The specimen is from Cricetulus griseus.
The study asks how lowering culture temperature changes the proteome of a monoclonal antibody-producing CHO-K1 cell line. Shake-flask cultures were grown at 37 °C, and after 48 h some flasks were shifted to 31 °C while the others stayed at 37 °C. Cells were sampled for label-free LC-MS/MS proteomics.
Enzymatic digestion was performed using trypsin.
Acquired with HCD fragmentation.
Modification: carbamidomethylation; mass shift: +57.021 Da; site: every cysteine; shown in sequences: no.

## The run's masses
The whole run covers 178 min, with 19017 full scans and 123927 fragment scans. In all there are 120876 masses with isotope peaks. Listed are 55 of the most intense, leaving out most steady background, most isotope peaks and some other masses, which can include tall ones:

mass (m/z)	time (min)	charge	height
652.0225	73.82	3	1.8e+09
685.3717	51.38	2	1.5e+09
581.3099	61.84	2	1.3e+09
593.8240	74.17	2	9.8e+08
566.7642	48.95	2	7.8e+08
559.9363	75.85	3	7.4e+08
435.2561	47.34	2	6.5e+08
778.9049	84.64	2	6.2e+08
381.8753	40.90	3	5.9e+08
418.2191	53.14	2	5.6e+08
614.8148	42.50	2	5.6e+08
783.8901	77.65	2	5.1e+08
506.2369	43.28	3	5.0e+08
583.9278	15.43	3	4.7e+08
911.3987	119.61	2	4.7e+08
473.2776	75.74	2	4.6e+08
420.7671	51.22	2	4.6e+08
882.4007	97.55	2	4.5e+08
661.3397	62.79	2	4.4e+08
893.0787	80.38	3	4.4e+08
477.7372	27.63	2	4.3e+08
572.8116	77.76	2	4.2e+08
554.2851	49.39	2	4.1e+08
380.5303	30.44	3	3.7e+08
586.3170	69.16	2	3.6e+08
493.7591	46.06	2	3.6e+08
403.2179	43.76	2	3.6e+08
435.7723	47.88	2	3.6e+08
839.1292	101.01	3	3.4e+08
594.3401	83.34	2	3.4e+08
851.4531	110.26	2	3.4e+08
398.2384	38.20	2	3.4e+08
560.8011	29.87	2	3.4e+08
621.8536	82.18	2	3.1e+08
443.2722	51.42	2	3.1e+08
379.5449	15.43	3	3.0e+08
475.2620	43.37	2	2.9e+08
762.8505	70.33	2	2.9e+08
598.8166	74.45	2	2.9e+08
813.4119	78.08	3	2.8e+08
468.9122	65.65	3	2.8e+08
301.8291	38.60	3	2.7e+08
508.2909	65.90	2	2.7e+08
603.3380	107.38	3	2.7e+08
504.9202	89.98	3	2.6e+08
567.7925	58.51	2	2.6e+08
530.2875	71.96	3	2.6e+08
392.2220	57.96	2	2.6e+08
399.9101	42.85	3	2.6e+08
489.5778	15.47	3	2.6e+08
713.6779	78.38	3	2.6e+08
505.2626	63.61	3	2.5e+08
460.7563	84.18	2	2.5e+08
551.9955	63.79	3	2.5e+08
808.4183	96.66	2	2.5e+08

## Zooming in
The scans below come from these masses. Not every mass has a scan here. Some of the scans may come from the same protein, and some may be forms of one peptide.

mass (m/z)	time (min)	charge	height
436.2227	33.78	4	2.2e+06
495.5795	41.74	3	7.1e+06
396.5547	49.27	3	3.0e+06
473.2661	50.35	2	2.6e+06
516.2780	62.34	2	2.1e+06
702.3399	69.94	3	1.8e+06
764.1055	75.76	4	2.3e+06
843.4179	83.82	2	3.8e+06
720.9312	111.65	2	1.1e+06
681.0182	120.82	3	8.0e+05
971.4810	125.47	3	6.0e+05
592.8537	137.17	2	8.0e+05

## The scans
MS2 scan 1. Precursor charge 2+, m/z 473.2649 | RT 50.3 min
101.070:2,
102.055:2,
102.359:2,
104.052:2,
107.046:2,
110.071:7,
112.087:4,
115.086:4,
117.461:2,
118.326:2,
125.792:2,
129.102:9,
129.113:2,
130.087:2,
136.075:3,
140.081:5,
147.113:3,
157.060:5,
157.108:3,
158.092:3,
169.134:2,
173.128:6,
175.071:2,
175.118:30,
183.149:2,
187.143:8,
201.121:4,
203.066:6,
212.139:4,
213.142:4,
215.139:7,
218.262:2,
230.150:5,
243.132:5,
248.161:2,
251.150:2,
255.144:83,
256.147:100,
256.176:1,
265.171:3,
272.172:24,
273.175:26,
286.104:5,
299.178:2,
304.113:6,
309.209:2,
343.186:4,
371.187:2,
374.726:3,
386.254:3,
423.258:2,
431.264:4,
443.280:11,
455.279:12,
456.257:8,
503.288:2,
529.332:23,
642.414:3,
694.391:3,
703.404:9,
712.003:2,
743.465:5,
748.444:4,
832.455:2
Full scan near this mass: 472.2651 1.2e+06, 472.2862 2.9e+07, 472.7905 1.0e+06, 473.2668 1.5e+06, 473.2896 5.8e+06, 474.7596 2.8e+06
ID: SDTLPLATK - 90%
From: Periodic tryptophan protein 2 homolog (Pwp2, A0A8C2QLU6)
Identified fragments:
101.070:2 <n/a>,
102.055:2 <n/a>,
102.359:2 <n/a>,
104.052:2 <n/a>,
107.046:2 <n/a>,
110.071:7 <n/a>,
112.087:4 <n/a>,
115.086:4 <n/a>,
117.461:2 <n/a>,
118.326:2 <n/a>,
125.792:2 <n/a>,
129.102:9 <y1-H2O>,
129.113:2 <n/a>,
130.087:2 <y1-NH3>,
136.075:3 <n/a>,
140.081:5 <n/a>,
147.113:3 <y1>,
157.060:5 <n/a>,
157.108:3 <n/a>,
158.092:3 <n/a>,
169.134:2 <n/a>,
173.128:6 <n/a>,
175.071:2 <a2>,
175.118:30 <n/a>,
183.149:2 <n/a>,
187.143:8 <n/a>,
201.121:4 <n/a>,
203.066:6 <b2>,
212.139:4 <n/a>,
213.142:4 <n/a>,
215.139:7 <n/a>,
218.262:2 <n/a>,
230.150:5 <y2-H2O>,
243.132:5 <n/a>,
248.161:2 <y2>,
251.150:2 <n/a>,
255.144:83 <n/a>,
256.147:100 <n/a>,
256.176:1 <n/a>,
265.171:3 <y5 2+>,
272.172:24 <n/a>,
273.175:26 <n/a>,
286.104:5 <b3-H2O>,
299.178:2 <n/a>,
304.113:6 <b3>,
309.209:2 <n/a>,
343.186:4 <n/a>,
371.187:2 <n/a>,
374.726:3 <n/a>,
386.254:3 <n/a>,
423.258:2 <n/a>,
431.264:4 <n/a>,
443.280:11 <n/a>,
455.279:12 <n/a>,
456.257:8 <n/a>,
503.288:2 <n/a>,
529.332:23 <y5>,
642.414:3 <y6>,
694.391:3 <n/a>,
703.404:9 <n/a>,
712.003:2 <n/a>,
743.465:5 <y7>,
748.444:4 <n/a>,
832.455:2 <n/a>

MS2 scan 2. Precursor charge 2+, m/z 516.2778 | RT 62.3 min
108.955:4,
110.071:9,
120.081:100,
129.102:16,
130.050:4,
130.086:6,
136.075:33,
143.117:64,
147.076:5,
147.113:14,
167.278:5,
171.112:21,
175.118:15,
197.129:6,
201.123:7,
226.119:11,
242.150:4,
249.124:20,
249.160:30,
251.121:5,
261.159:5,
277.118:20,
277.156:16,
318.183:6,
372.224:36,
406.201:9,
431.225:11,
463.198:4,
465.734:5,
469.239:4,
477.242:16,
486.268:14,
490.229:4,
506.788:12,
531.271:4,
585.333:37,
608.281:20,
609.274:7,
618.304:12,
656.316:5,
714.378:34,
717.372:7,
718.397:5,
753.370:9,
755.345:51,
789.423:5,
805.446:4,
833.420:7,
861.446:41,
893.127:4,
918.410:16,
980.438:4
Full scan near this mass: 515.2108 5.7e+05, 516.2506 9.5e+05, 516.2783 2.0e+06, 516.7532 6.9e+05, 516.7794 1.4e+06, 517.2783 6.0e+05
ID: GLFEVNPQK - 99%
From: Adipocyte plasma membrane-associated protein (Apmap, G3H6Z8)
Identified fragments:
108.955:4 <n/a>,
110.071:9 <n/a>,
120.081:100 <F immonium>,
129.102:16 <y1-H2O>,
130.050:4 <n/a>,
130.086:6 <y1-NH3>,
136.075:33 <n/a>,
143.117:64 <a2>,
147.076:5 <n/a>,
147.113:14 <y1>,
167.278:5 <n/a>,
171.112:21 <b2>,
175.118:15 <n/a>,
197.129:6 <n/a>,
201.123:7 <n/a>,
226.119:11 <PQ internal>,
242.150:4 <n/a>,
249.124:20 <FE-CO internal>,
249.160:30 <n/a>,
251.121:5 <n/a>,
261.159:5 <LF internal>,
277.118:20 <FE internal>,
277.156:16 <n/a>,
318.183:6 <b3>,
372.224:36 <y3>,
406.201:9 <n/a>,
431.225:11 <y7 2+>,
463.198:4 <n/a>,
465.734:5 <n/a>,
469.239:4 <y4-NH3>,
477.242:16 <n/a>,
486.268:14 <y4>,
490.229:4 <FEVN internal>,
506.788:12 <n/a>,
531.271:4 <n/a>,
585.333:37 <y5>,
608.281:20 <n/a>,
609.274:7 <n/a>,
618.304:12 <n/a>,
656.316:5 <n/a>,
714.378:34 <y6>,
717.372:7 <n/a>,
718.397:5 <n/a>,
753.370:9 <n/a>,
755.345:51 <n/a>,
789.423:5 <n/a>,
805.446:4 <n/a>,
833.420:7 <n/a>,
861.446:41 <y7>,
893.127:4 <n/a>,
918.410:16 <n/a>,
980.438:4 <n/a>

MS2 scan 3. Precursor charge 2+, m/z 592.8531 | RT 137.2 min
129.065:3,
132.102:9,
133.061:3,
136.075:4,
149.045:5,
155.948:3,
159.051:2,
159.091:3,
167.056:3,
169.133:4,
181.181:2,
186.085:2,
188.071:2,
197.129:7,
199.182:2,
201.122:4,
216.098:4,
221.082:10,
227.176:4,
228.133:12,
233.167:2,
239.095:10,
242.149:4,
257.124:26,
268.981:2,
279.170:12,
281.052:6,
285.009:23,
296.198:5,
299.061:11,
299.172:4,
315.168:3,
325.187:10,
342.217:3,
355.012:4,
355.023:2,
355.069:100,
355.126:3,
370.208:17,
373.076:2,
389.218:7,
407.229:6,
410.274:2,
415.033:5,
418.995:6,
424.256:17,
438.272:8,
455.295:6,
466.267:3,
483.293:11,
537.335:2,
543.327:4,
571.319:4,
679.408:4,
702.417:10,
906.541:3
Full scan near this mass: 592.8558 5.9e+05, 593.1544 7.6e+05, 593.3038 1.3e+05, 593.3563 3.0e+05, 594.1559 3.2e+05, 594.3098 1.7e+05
ID: AGQLLPVVQFL - 99%
From: Periodic tryptophan protein 2 homolog (Pwp2, A0A8C2QLU6)
Identified fragments:
129.065:3 <b2>,
132.102:9 <y1>,
133.061:3 <n/a>,
136.075:4 <n/a>,
149.045:5 <n/a>,
155.948:3 <n/a>,
159.051:2 <n/a>,
159.091:3 <n/a>,
167.056:3 <n/a>,
169.133:4 <n/a>,
181.181:2 <n/a>,
186.085:2 <n/a>,
188.071:2 <n/a>,
197.129:7 <n/a>,
199.182:2 <n/a>,
201.122:4 <n/a>,
216.098:4 <n/a>,
221.082:10 <n/a>,
227.176:4 <n/a>,
228.133:12 <n/a>,
233.167:2 <n/a>,
239.095:10 <n/a>,
242.149:4 <n/a>,
257.124:26 <b3>,
268.981:2 <n/a>,
279.170:12 <y2>,
281.052:6 <n/a>,
285.009:23 <n/a>,
296.198:5 <PVV internal>,
299.061:11 <n/a>,
299.172:4 <GQL internal>,
315.168:3 <n/a>,
325.187:10 <n/a>,
342.217:3 <n/a>,
355.012:4 <n/a>,
355.023:2 <n/a>,
355.069:100 <n/a>,
355.126:3 <n/a>,
370.208:17 <b4>,
373.076:2 <n/a>,
389.218:7 <y3-H2O>,
407.229:6 <y3>,
410.274:2 <n/a>,
415.033:5 <n/a>,
418.995:6 <n/a>,
424.256:17 <PVVQ internal>,
438.272:8 <n/a>,
455.295:6 <a5>,
466.267:3 <b5-NH3>,
483.293:11 <b5>,
537.335:2 <n/a>,
543.327:4 <n/a>,
571.319:4 <n/a>,
679.408:4 <b7>,
702.417:10 <y6>,
906.541:3 <b9>

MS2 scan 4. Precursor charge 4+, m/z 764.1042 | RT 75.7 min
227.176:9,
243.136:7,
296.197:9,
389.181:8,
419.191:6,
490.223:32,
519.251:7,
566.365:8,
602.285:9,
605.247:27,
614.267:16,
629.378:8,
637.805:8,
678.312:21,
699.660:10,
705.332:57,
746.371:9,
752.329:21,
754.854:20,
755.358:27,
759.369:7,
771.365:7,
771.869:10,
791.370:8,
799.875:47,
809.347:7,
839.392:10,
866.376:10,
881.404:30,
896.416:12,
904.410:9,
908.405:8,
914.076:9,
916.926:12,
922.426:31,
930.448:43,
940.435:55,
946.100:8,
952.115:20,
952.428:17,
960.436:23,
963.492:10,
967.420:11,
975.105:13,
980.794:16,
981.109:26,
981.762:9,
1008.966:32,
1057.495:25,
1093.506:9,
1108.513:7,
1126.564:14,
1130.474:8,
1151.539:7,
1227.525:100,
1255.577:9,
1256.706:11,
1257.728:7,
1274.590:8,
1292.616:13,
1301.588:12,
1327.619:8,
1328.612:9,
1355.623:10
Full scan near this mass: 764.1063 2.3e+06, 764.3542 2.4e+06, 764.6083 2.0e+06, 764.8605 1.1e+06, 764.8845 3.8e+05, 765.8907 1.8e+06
ID: LSLEGDHSTPPSAYGSVKPYTNFDAERD - 99%
From: Annexin (Anxa2, A0A8C2QG32)
Identified fragments:
227.176:9 <n/a>,
243.136:7 <LE internal>,
296.197:9 <b3-H2O>,
389.181:8 <n/a>,
419.191:6 <y3>,
490.223:32 <y4>,
519.251:7 <b10 2+>,
566.365:8 <n/a>,
602.285:9 <b12-H2O 2+>,
605.247:27 <y5>,
614.267:16 <y10 2+>,
629.378:8 <n/a>,
637.805:8 <b13-H2O 2+>,
678.312:21 <y11 2+>,
699.660:10 <n/a>,
705.332:57 <y19 3+>,
746.371:9 <n/a>,
752.329:21 <y6>,
754.854:20 <n/a>,
755.358:27 <n/a>,
759.369:7 <n/a>,
771.365:7 <y13 2+>,
771.869:10 <y13 2+ isotope>,
791.370:8 <b16-H2O 2+>,
799.875:47 <y14 2+>,
809.347:7 <n/a>,
839.392:10 <b8>,
866.376:10 <y7>,
881.404:30 <y15 2+>,
896.416:12 <n/a>,
904.410:9 <n/a>,
908.405:8 <y16-NH3 2+>,
914.076:9 <y25 3+>,
916.926:12 <y16 2+>,
922.426:31 <b9-H2O>,
930.448:43 <n/a>,
940.435:55 <b9>,
946.100:8 <n/a>,
952.115:20 <n/a>,
952.428:17 <n/a>,
960.436:23 <y17 2+>,
963.492:10 <n/a>,
967.420:11 <y8>,
975.105:13 <n/a>,
980.794:16 <y27 3+>,
981.109:26 <n/a>,
981.762:9 <n/a>,
1008.966:32 <y18 2+>,
1057.495:25 <y19 2+>,
1093.506:9 <n/a>,
1108.513:7 <n/a>,
1126.564:14 <n/a>,
1130.474:8 <y9>,
1151.539:7 <b22 2+>,
1227.525:100 <y10>,
1255.577:9 <n/a>,
1256.706:11 <n/a>,
1257.728:7 <n/a>,
1274.590:8 <b13-H2O>,
1292.616:13 <b13>,
1301.588:12 <n/a>,
1327.619:8 <n/a>,
1328.612:9 <n/a>,
1355.623:10 <y11>

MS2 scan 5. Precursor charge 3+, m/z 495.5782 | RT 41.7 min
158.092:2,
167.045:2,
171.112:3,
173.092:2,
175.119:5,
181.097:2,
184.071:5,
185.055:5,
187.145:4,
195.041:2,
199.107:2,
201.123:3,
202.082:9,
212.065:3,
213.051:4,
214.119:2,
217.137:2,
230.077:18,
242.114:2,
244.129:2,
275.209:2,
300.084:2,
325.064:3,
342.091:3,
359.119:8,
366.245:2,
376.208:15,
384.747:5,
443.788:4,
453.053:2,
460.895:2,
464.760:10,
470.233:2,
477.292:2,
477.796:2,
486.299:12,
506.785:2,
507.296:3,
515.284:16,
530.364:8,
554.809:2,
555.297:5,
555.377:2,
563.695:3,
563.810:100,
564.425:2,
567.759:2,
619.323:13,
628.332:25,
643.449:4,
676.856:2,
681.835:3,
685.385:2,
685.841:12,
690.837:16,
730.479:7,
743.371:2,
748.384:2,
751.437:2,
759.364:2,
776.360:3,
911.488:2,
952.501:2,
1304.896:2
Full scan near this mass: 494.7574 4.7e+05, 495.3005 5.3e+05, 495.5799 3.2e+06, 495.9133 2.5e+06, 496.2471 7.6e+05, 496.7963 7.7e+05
ID: NDEPTCGRPLGIR - 99%
From: Adipocyte plasma membrane-associated protein (Apmap, G3H6Z8)
Identified fragments:
158.092:2 <y1-NH3>,
167.045:2 <n/a>,
171.112:3 <LG internal>,
173.092:2 <n/a>,
175.119:5 <y1>,
181.097:2 <PT-H2O internal>,
184.071:5 <n/a>,
185.055:5 <n/a>,
187.145:4 <n/a>,
195.041:2 <n/a>,
199.107:2 <PT internal>,
201.123:3 <n/a>,
202.082:9 <a2>,
212.065:3 <b2-H2O>,
213.051:4 <b2-NH3>,
214.119:2 <n/a>,
217.137:2 <n/a>,
230.077:18 <b2>,
242.114:2 <n/a>,
244.129:2 <n/a>,
275.209:2 <n/a>,
300.084:2 <n/a>,
325.064:3 <n/a>,
342.091:3 <b3-NH3>,
359.119:8 <b3>,
366.245:2 <n/a>,
376.208:15 <y10 3+>,
384.747:5 <y7 2+>,
443.788:4 <n/a>,
453.053:2 <n/a>,
460.895:2 <n/a>,
464.760:10 <y8 2+>,
470.233:2 <n/a>,
477.292:2 <n/a>,
477.796:2 <n/a>,
486.299:12 <n/a>,
506.785:2 <n/a>,
507.296:3 <n/a>,
515.284:16 <y9 2+>,
530.364:8 <n/a>,
554.809:2 <y10-H2O 2+>,
555.297:5 <y10-NH3 2+>,
555.377:2 <n/a>,
563.695:3 <n/a>,
563.810:100 <y10 2+>,
564.425:2 <n/a>,
567.759:2 <n/a>,
619.323:13 <y11-H2O 2+>,
628.332:25 <y11 2+>,
643.449:4 <n/a>,
676.856:2 <n/a>,
681.835:3 <n/a>,
685.385:2 <n/a>,
685.841:12 <y12 2+>,
690.837:16 <n/a>,
730.479:7 <n/a>,
743.371:2 <n/a>,
748.384:2 <n/a>,
751.437:2 <n/a>,
759.364:2 <n/a>,
776.360:3 <n/a>,
911.488:2 <y8-NH3>,
952.501:2 <n/a>,
1304.896:2 <n/a>

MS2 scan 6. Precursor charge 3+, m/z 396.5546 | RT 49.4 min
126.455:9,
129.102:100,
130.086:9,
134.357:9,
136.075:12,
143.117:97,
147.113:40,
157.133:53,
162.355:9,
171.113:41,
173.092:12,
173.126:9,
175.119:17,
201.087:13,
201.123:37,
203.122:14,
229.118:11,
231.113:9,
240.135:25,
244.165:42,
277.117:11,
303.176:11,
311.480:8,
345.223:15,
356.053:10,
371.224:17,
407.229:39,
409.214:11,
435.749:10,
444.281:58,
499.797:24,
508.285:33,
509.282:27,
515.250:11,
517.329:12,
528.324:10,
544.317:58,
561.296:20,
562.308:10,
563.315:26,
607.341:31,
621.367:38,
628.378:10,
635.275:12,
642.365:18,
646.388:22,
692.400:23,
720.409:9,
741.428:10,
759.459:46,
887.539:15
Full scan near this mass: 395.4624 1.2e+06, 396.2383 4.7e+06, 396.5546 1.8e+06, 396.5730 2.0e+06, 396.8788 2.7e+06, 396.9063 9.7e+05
Against scan 2, this peptide measures about 156.10 Da heavier. Recurring here: that scan's b2. Moved by the same mass, divided by the ion's charge: scan 2's y3 to 528.32 (y4 here), y4 to 642.37 (y5 here), y5 to 741.43 (y6 here), y7 2+ to 509.28 (y8 2+ here).
ID: GLFEVNPQKR - 99%
From: Adipocyte plasma membrane-associated protein (Apmap, G3H6Z8)
Identified fragments:
126.455:9 <n/a>,
129.102:100 <n/a>,
130.086:9 <n/a>,
134.357:9 <n/a>,
136.075:12 <n/a>,
143.117:97 <a2>,
147.113:40 <n/a>,
157.133:53 <n/a>,
162.355:9 <n/a>,
171.113:41 <b2>,
173.092:12 <n/a>,
173.126:9 <n/a>,
175.119:17 <y1>,
201.087:13 <n/a>,
201.123:37 <n/a>,
203.122:14 <n/a>,
229.118:11 <n/a>,
231.113:9 <n/a>,
240.135:25 <n/a>,
244.165:42 <n/a>,
277.117:11 <n/a>,
303.176:11 <n/a>,
311.480:8 <n/a>,
345.223:15 <n/a>,
356.053:10 <n/a>,
371.224:17 <y6 2+>,
407.229:39 <n/a>,
409.214:11 <n/a>,
435.749:10 <y7 2+>,
444.281:58 <n/a>,
499.797:24 <n/a>,
508.285:33 <n/a>,
509.282:27 <y8 2+>,
515.250:11 <n/a>,
517.329:12 <n/a>,
528.324:10 <y4>,
544.317:58 <n/a>,
561.296:20 <n/a>,
562.308:10 <n/a>,
563.315:26 <n/a>,
607.341:31 <n/a>,
621.367:38 <n/a>,
628.378:10 <n/a>,
635.275:12 <n/a>,
642.365:18 <y5>,
646.388:22 <n/a>,
692.400:23 <n/a>,
720.409:9 <n/a>,
741.428:10 <y6>,
759.459:46 <n/a>,
887.539:15 <n/a>

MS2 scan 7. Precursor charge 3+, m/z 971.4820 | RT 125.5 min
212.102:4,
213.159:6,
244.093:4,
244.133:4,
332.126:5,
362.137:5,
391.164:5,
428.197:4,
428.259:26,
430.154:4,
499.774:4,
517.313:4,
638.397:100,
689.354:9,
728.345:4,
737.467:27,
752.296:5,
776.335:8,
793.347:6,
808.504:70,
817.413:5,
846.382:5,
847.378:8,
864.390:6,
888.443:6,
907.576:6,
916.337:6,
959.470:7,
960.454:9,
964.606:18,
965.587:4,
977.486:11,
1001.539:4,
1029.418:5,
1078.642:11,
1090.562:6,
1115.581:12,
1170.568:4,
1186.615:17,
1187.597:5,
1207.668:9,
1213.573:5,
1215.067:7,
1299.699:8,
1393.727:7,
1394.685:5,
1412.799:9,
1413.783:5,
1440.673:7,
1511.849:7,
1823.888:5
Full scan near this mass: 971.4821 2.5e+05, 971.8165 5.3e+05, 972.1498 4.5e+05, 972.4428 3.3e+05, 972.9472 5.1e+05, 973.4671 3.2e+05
ID: MTEFGNLALIDQDAGEENGVAVPLPGVR - 99%
From: Periodic tryptophan protein 2 homolog (Pwp2, A0A8C2QLU6)
Identified fragments:
212.102:4 <n/a>,
213.159:6 <n/a>,
244.093:4 <DQ internal>,
244.133:4 <n/a>,
332.126:5 <n/a>,
362.137:5 <b3>,
391.164:5 <n/a>,
428.197:4 <n/a>,
428.259:26 <y4>,
430.154:4 <DQDA internal>,
499.774:4 <n/a>,
517.313:4 <n/a>,
638.397:100 <y6>,
689.354:9 <n/a>,
728.345:4 <n/a>,
737.467:27 <y7>,
752.296:5 <n/a>,
776.335:8 <b7-NH3>,
793.347:6 <b7>,
808.504:70 <y8>,
817.413:5 <n/a>,
846.382:5 <b8-H2O>,
847.378:8 <b8-NH3>,
864.390:6 <b8>,
888.443:6 <n/a>,
907.576:6 <y9>,
916.337:6 <n/a>,
959.470:7 <b9-H2O>,
960.454:9 <b9-NH3>,
964.606:18 <y10>,
965.587:4 <n/a>,
977.486:11 <b9>,
1001.539:4 <n/a>,
1029.418:5 <n/a>,
1078.642:11 <y11>,
1090.562:6 <b10>,
1115.581:12 <n/a>,
1170.568:4 <n/a>,
1186.615:17 <n/a>,
1187.597:5 <b11-H2O>,
1207.668:9 <y12>,
1213.573:5 <n/a>,
1215.067:7 <n/a>,
1299.699:8 <n/a>,
1393.727:7 <y14>,
1394.685:5 <n/a>,
1412.799:9 <n/a>,
1413.783:5 <n/a>,
1440.673:7 <n/a>,
1511.849:7 <n/a>,
1823.888:5 <n/a>

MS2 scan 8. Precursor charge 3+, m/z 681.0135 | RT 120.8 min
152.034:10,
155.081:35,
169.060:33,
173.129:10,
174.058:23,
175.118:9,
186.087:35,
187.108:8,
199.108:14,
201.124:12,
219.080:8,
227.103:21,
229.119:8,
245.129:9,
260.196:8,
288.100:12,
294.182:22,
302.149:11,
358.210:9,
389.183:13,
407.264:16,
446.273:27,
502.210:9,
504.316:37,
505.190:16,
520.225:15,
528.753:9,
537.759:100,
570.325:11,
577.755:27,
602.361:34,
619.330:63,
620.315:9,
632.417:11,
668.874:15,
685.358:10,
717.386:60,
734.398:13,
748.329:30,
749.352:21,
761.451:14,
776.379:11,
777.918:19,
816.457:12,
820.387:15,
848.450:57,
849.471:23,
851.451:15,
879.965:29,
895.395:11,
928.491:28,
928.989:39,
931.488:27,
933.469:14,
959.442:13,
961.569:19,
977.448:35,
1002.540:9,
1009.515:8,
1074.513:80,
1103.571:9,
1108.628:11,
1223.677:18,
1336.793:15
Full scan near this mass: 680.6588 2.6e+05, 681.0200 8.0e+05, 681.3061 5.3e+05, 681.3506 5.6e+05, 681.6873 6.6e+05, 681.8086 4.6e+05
ID: ANPGFSMLDFLSEKPFIK - 90%
From: Adipocyte plasma membrane-associated protein (Apmap, G3H6Z8)
Identified fragments:
152.034:10 <n/a>,
155.081:35 <n/a>,
169.060:33 <b2-NH3>,
173.129:10 <n/a>,
174.058:23 <n/a>,
175.118:9 <n/a>,
186.087:35 <b2>,
187.108:8 <n/a>,
199.108:14 <n/a>,
201.124:12 <n/a>,
219.080:8 <n/a>,
227.103:21 <n/a>,
229.119:8 <n/a>,
245.129:9 <n/a>,
260.196:8 <y2>,
288.100:12 <n/a>,
294.182:22 <n/a>,
302.149:11 <PGF internal>,
358.210:9 <PFI internal>,
389.183:13 <PGFS internal>,
407.264:16 <y3>,
446.273:27 <n/a>,
502.210:9 <n/a>,
504.316:37 <y4>,
505.190:16 <n/a>,
520.225:15 <PGFSM internal>,
528.753:9 <n/a>,
537.759:100 <n/a>,
570.325:11 <n/a>,
577.755:27 <n/a>,
602.361:34 <n/a>,
619.330:63 <y16 3+>,
620.315:9 <n/a>,
632.417:11 <y5>,
668.874:15 <y11 2+>,
685.358:10 <n/a>,
717.386:60 <n/a>,
734.398:13 <y12 2+>,
748.329:30 <n/a>,
749.352:21 <n/a>,
761.451:14 <y6>,
776.379:11 <n/a>,
777.918:19 <y13 2+>,
816.457:12 <n/a>,
820.387:15 <n/a>,
848.450:57 <n/a>,
849.471:23 <n/a>,
851.451:15 <y14 2+>,
879.965:29 <y15 2+>,
895.395:11 <n/a>,
928.491:28 <y16 2+>,
928.989:39 <y16 2+ isotope>,
931.488:27 <n/a>,
933.469:14 <n/a>,
959.442:13 <n/a>,
961.569:19 <y8>,
977.448:35 <n/a>,
1002.540:9 <n/a>,
1009.515:8 <n/a>,
1074.513:80 <n/a>,
1103.571:9 <n/a>,
1108.628:11 <y9>,
1223.677:18 <y10>,
1336.793:15 <n/a>

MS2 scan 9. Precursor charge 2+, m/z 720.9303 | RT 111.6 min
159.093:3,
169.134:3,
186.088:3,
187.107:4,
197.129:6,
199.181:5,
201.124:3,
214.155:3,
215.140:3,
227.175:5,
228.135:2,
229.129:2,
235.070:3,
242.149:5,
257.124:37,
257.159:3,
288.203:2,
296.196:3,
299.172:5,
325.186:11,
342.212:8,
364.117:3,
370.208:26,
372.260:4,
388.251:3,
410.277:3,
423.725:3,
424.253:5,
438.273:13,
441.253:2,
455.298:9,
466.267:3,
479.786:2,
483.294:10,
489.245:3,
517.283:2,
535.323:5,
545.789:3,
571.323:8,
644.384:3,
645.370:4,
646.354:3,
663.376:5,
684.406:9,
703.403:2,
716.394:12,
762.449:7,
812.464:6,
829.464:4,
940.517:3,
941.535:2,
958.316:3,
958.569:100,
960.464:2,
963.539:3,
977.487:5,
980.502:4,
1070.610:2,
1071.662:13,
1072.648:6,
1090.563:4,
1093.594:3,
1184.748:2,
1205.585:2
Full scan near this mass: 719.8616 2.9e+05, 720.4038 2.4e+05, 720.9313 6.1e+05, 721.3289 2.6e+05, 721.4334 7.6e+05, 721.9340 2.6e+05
Compared with scan 3, the neutral mass is about 256.15 Da heavier. Shared peaks include scan 3's b3, b4 and b5. Moved by the same mass: that scan's y1 to 388.25 (y3 here), y2 to 535.32 (y4 here), y3 to 663.38 (y5 here), y6 to 958.57 (y8 here).
ID: AGQLLPVVQFLQK - 99%
From: Periodic tryptophan protein 2 homolog (Pwp2, A0A8C2QLU6)
Identified fragments:
159.093:3 <n/a>,
169.134:3 <PV-CO internal>,
186.088:3 <GQ internal>,
187.107:4 <n/a>,
197.129:6 <PV internal>,
199.181:5 <LL-CO internal>,
201.124:3 <n/a>,
214.155:3 <QL-CO internal>,
215.140:3 <n/a>,
227.175:5 <LL internal>,
228.135:2 <VQ internal>,
229.129:2 <a3>,
235.070:3 <n/a>,
242.149:5 <QL internal>,
257.124:37 <b3>,
257.159:3 <y2-H2O>,
288.203:2 <n/a>,
296.196:3 <PVV internal>,
299.172:5 <GQL internal>,
325.186:11 <n/a>,
342.212:8 <a4>,
364.117:3 <n/a>,
370.208:26 <b4>,
372.260:4 <n/a>,
388.251:3 <y3>,
410.277:3 <n/a>,
423.725:3 <n/a>,
424.253:5 <PVVQ internal>,
438.273:13 <n/a>,
441.253:2 <n/a>,
455.298:9 <a5>,
466.267:3 <b5-NH3>,
479.786:2 <y8 2+>,
483.294:10 <b5>,
489.245:3 <n/a>,
517.283:2 <n/a>,
535.323:5 <y4>,
545.789:3 <n/a>,
571.323:8 <PVVQF internal>,
644.384:3 <n/a>,
645.370:4 <n/a>,
646.354:3 <y5-NH3>,
663.376:5 <y5>,
684.406:9 <PVVQFL internal>,
703.403:2 <n/a>,
716.394:12 <n/a>,
762.449:7 <y6>,
812.464:6 <n/a>,
829.464:4 <n/a>,
940.517:3 <n/a>,
941.535:2 <y8-NH3>,
958.316:3 <n/a>,
958.569:100 <y8>,
960.464:2 <n/a>,
963.539:3 <n/a>,
977.487:5 <n/a>,
980.502:4 <n/a>,
1070.610:2 <n/a>,
1071.662:13 <y9>,
1072.648:6 <n/a>,
1090.563:4 <n/a>,
1093.594:3 <n/a>,
1184.748:2 <y10>,
1205.585:2 <n/a>

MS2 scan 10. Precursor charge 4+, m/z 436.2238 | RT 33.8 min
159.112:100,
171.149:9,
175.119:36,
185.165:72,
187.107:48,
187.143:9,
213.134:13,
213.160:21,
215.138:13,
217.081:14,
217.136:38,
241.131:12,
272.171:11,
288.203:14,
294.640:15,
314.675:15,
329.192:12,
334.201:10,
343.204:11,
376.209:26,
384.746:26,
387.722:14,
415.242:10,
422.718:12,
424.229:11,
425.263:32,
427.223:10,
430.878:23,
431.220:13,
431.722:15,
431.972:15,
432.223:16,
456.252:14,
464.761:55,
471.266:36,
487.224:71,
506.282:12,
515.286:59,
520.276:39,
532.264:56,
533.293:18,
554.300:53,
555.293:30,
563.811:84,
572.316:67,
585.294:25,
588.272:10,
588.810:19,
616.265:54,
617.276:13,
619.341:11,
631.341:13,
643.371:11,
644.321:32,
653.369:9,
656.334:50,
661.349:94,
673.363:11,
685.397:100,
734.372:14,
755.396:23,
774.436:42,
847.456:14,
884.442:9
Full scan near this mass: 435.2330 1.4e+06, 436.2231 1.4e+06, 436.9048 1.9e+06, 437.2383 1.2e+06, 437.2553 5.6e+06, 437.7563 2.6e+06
Against scan 5, the neutral mass is about 257.15 Da heavier. Recurring here: that scan's y1, y7 2+, y8 2+, y9 2+, y10 2+ and y10 3+. Shifted by that mass: that scan's b2 to 487.22 (b4 here), b3 to 616.27 (b5 here).
ID: TRNDEPTCGRPLGIR - 99%
From: Adipocyte plasma membrane-associated protein (Apmap, G3H6Z8)
Identified fragments:
159.112:100 <n/a>,
171.149:9 <n/a>,
175.119:36 <y1>,
185.165:72 <n/a>,
187.107:48 <n/a>,
187.143:9 <n/a>,
213.134:13 <n/a>,
213.160:21 <n/a>,
215.138:13 <n/a>,
217.081:14 <n/a>,
217.136:38 <n/a>,
241.131:12 <b2-NH3>,
272.171:11 <n/a>,
288.203:14 <y2>,
294.640:15 <n/a>,
314.675:15 <n/a>,
329.192:12 <n/a>,
334.201:10 <n/a>,
343.204:11 <n/a>,
376.209:26 <y10 3+>,
384.746:26 <y7 2+>,
387.722:14 <n/a>,
415.242:10 <n/a>,
422.718:12 <n/a>,
424.229:11 <n/a>,
425.263:32 <n/a>,
427.223:10 <n/a>,
430.878:23 <n/a>,
431.220:13 <n/a>,
431.722:15 <p-H2O 4+>,
431.972:15 <p-NH3 4+>,
432.223:16 <p-NH3 4+ isotope>,
456.252:14 <y8-NH3 2+>,
464.761:55 <y8 2+>,
471.266:36 <n/a>,
487.224:71 <b4>,
506.282:12 <y9-H2O 2+>,
515.286:59 <y9 2+>,
520.276:39 <n/a>,
532.264:56 <n/a>,
533.293:18 <n/a>,
554.300:53 <n/a>,
555.293:30 <y10-NH3 2+>,
563.811:84 <y10 2+>,
572.316:67 <n/a>,
585.294:25 <n/a>,
588.272:10 <a5>,
588.810:19 <n/a>,
616.265:54 <b5>,
617.276:13 <n/a>,
619.341:11 <n/a>,
631.341:13 <n/a>,
643.371:11 <n/a>,
644.321:32 <n/a>,
653.369:9 <n/a>,
656.334:50 <n/a>,
661.349:94 <n/a>,
673.363:11 <n/a>,
685.397:100 <n/a>,
734.372:14 <n/a>,
755.396:23 <n/a>,
774.436:42 <n/a>,
847.456:14 <n/a>,
884.442:9 <n/a>

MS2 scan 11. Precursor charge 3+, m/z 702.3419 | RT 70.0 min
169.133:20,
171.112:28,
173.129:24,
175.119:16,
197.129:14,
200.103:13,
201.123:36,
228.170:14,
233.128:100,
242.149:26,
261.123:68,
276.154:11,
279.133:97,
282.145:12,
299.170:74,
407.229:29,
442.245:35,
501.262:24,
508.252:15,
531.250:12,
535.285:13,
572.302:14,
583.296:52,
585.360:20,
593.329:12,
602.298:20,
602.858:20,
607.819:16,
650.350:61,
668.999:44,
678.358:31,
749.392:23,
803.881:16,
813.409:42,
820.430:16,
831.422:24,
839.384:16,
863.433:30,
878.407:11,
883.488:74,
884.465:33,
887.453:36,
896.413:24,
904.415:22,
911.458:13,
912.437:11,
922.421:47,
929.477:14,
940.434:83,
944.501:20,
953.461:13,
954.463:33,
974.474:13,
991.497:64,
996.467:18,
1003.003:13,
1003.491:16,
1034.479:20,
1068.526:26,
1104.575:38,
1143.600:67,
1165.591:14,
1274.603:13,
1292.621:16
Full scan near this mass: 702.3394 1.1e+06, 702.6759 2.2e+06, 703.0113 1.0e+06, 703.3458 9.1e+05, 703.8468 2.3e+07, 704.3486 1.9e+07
Compared with scan 4, the neutral mass is about 948.38 Da lighter. Shared peaks include that scan's b8, b9 and b13. Shifted by that mass, divided by the ion's charge: scan 4's y10 to 279.13 (y2 here), y11 to 407.23 (y3 here), y19 2+ to 583.30 (y11 2+ here).
ID: LSLEGDHSTPPSAYGSVKPY - 99%
From: Annexin (Anxa2, A0A8C2QG32)
Identified fragments:
169.133:20 <n/a>,
171.112:28 <n/a>,
173.129:24 <a2>,
175.119:16 <n/a>,
197.129:14 <n/a>,
200.103:13 <n/a>,
201.123:36 <b2>,
228.170:14 <n/a>,
233.128:100 <n/a>,
242.149:26 <n/a>,
261.123:68 <y2-H2O>,
276.154:11 <n/a>,
279.133:97 <y2>,
282.145:12 <PPS internal>,
299.170:74 <n/a>,
407.229:29 <y3>,
442.245:35 <n/a>,
501.262:24 <n/a>,
508.252:15 <n/a>,
531.250:12 <n/a>,
535.285:13 <n/a>,
572.302:14 <n/a>,
583.296:52 <y11 2+>,
585.360:20 <n/a>,
593.329:12 <y5>,
602.298:20 <n/a>,
602.858:20 <n/a>,
607.819:16 <n/a>,
650.350:61 <y6>,
668.999:44 <n/a>,
678.358:31 <n/a>,
749.392:23 <n/a>,
803.881:16 <n/a>,
813.409:42 <y7>,
820.430:16 <n/a>,
831.422:24 <n/a>,
839.384:16 <b8>,
863.433:30 <n/a>,
878.407:11 <n/a>,
883.488:74 <n/a>,
884.465:33 <n/a>,
887.453:36 <n/a>,
896.413:24 <y17 2+>,
904.415:22 <n/a>,
911.458:13 <n/a>,
912.437:11 <a9>,
922.421:47 <b9-H2O>,
929.477:14 <n/a>,
940.434:83 <b9>,
944.501:20 <n/a>,
953.461:13 <y9-H2O>,
954.463:33 <y9-NH3>,
974.474:13 <n/a>,
991.497:64 <n/a>,
996.467:18 <y19 2+>,
1003.003:13 <n/a>,
1003.491:16 <n/a>,
1034.479:20 <n/a>,
1068.526:26 <y10>,
1104.575:38 <n/a>,
1143.600:67 <n/a>,
1165.591:14 <y11>,
1274.603:13 <b13-H2O>,
1292.621:16 <b13>

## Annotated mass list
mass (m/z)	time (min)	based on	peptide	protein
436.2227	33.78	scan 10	TRNDEPTCGRPLGIR	Apmap
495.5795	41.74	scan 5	NDEPTCGRPLGIR	Apmap
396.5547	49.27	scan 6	GLFEVNPQKR	Apmap
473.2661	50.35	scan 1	SDTLPLATK	Pwp2
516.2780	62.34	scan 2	GLFEVNPQK	Apmap
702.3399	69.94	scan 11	LSLEGDHSTPPSAYGSVKPY	Anxa2
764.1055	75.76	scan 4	LSLEGDHSTPPSAYGSVKPYTNFDAERD	Anxa2
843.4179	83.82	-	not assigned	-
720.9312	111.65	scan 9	AGQLLPVVQFLQK	Pwp2
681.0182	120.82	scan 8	ANPGFSMLDFLSEKPFIK	Apmap
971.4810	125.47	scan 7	MTEFGNLALIDQDAGEENGVAVPLPGVR	Pwp2
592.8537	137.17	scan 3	AGQLLPVVQFL	Pwp2

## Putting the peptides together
- Scans 1, 3, 7 and 9: 4 peptides of Periodic tryptophan protein 2 homolog (Pwp2, A0A8C2QLU6). These scans cover residues 47-55, 667-694 and 842-854 of its 925 residues.
- Scans 2, 5, 6, 8 and 10: 5 peptides of Adipocyte plasma membrane-associated protein (Apmap, G3H6Z8). These scans cover residues 141-155, 170-179 and 324-341 of its 415 residues.
- Scans 4 and 11: 2 peptides of Annexin (Anxa2, A0A8C2QG32). These scans cover residues 11-38 of its 339 residues.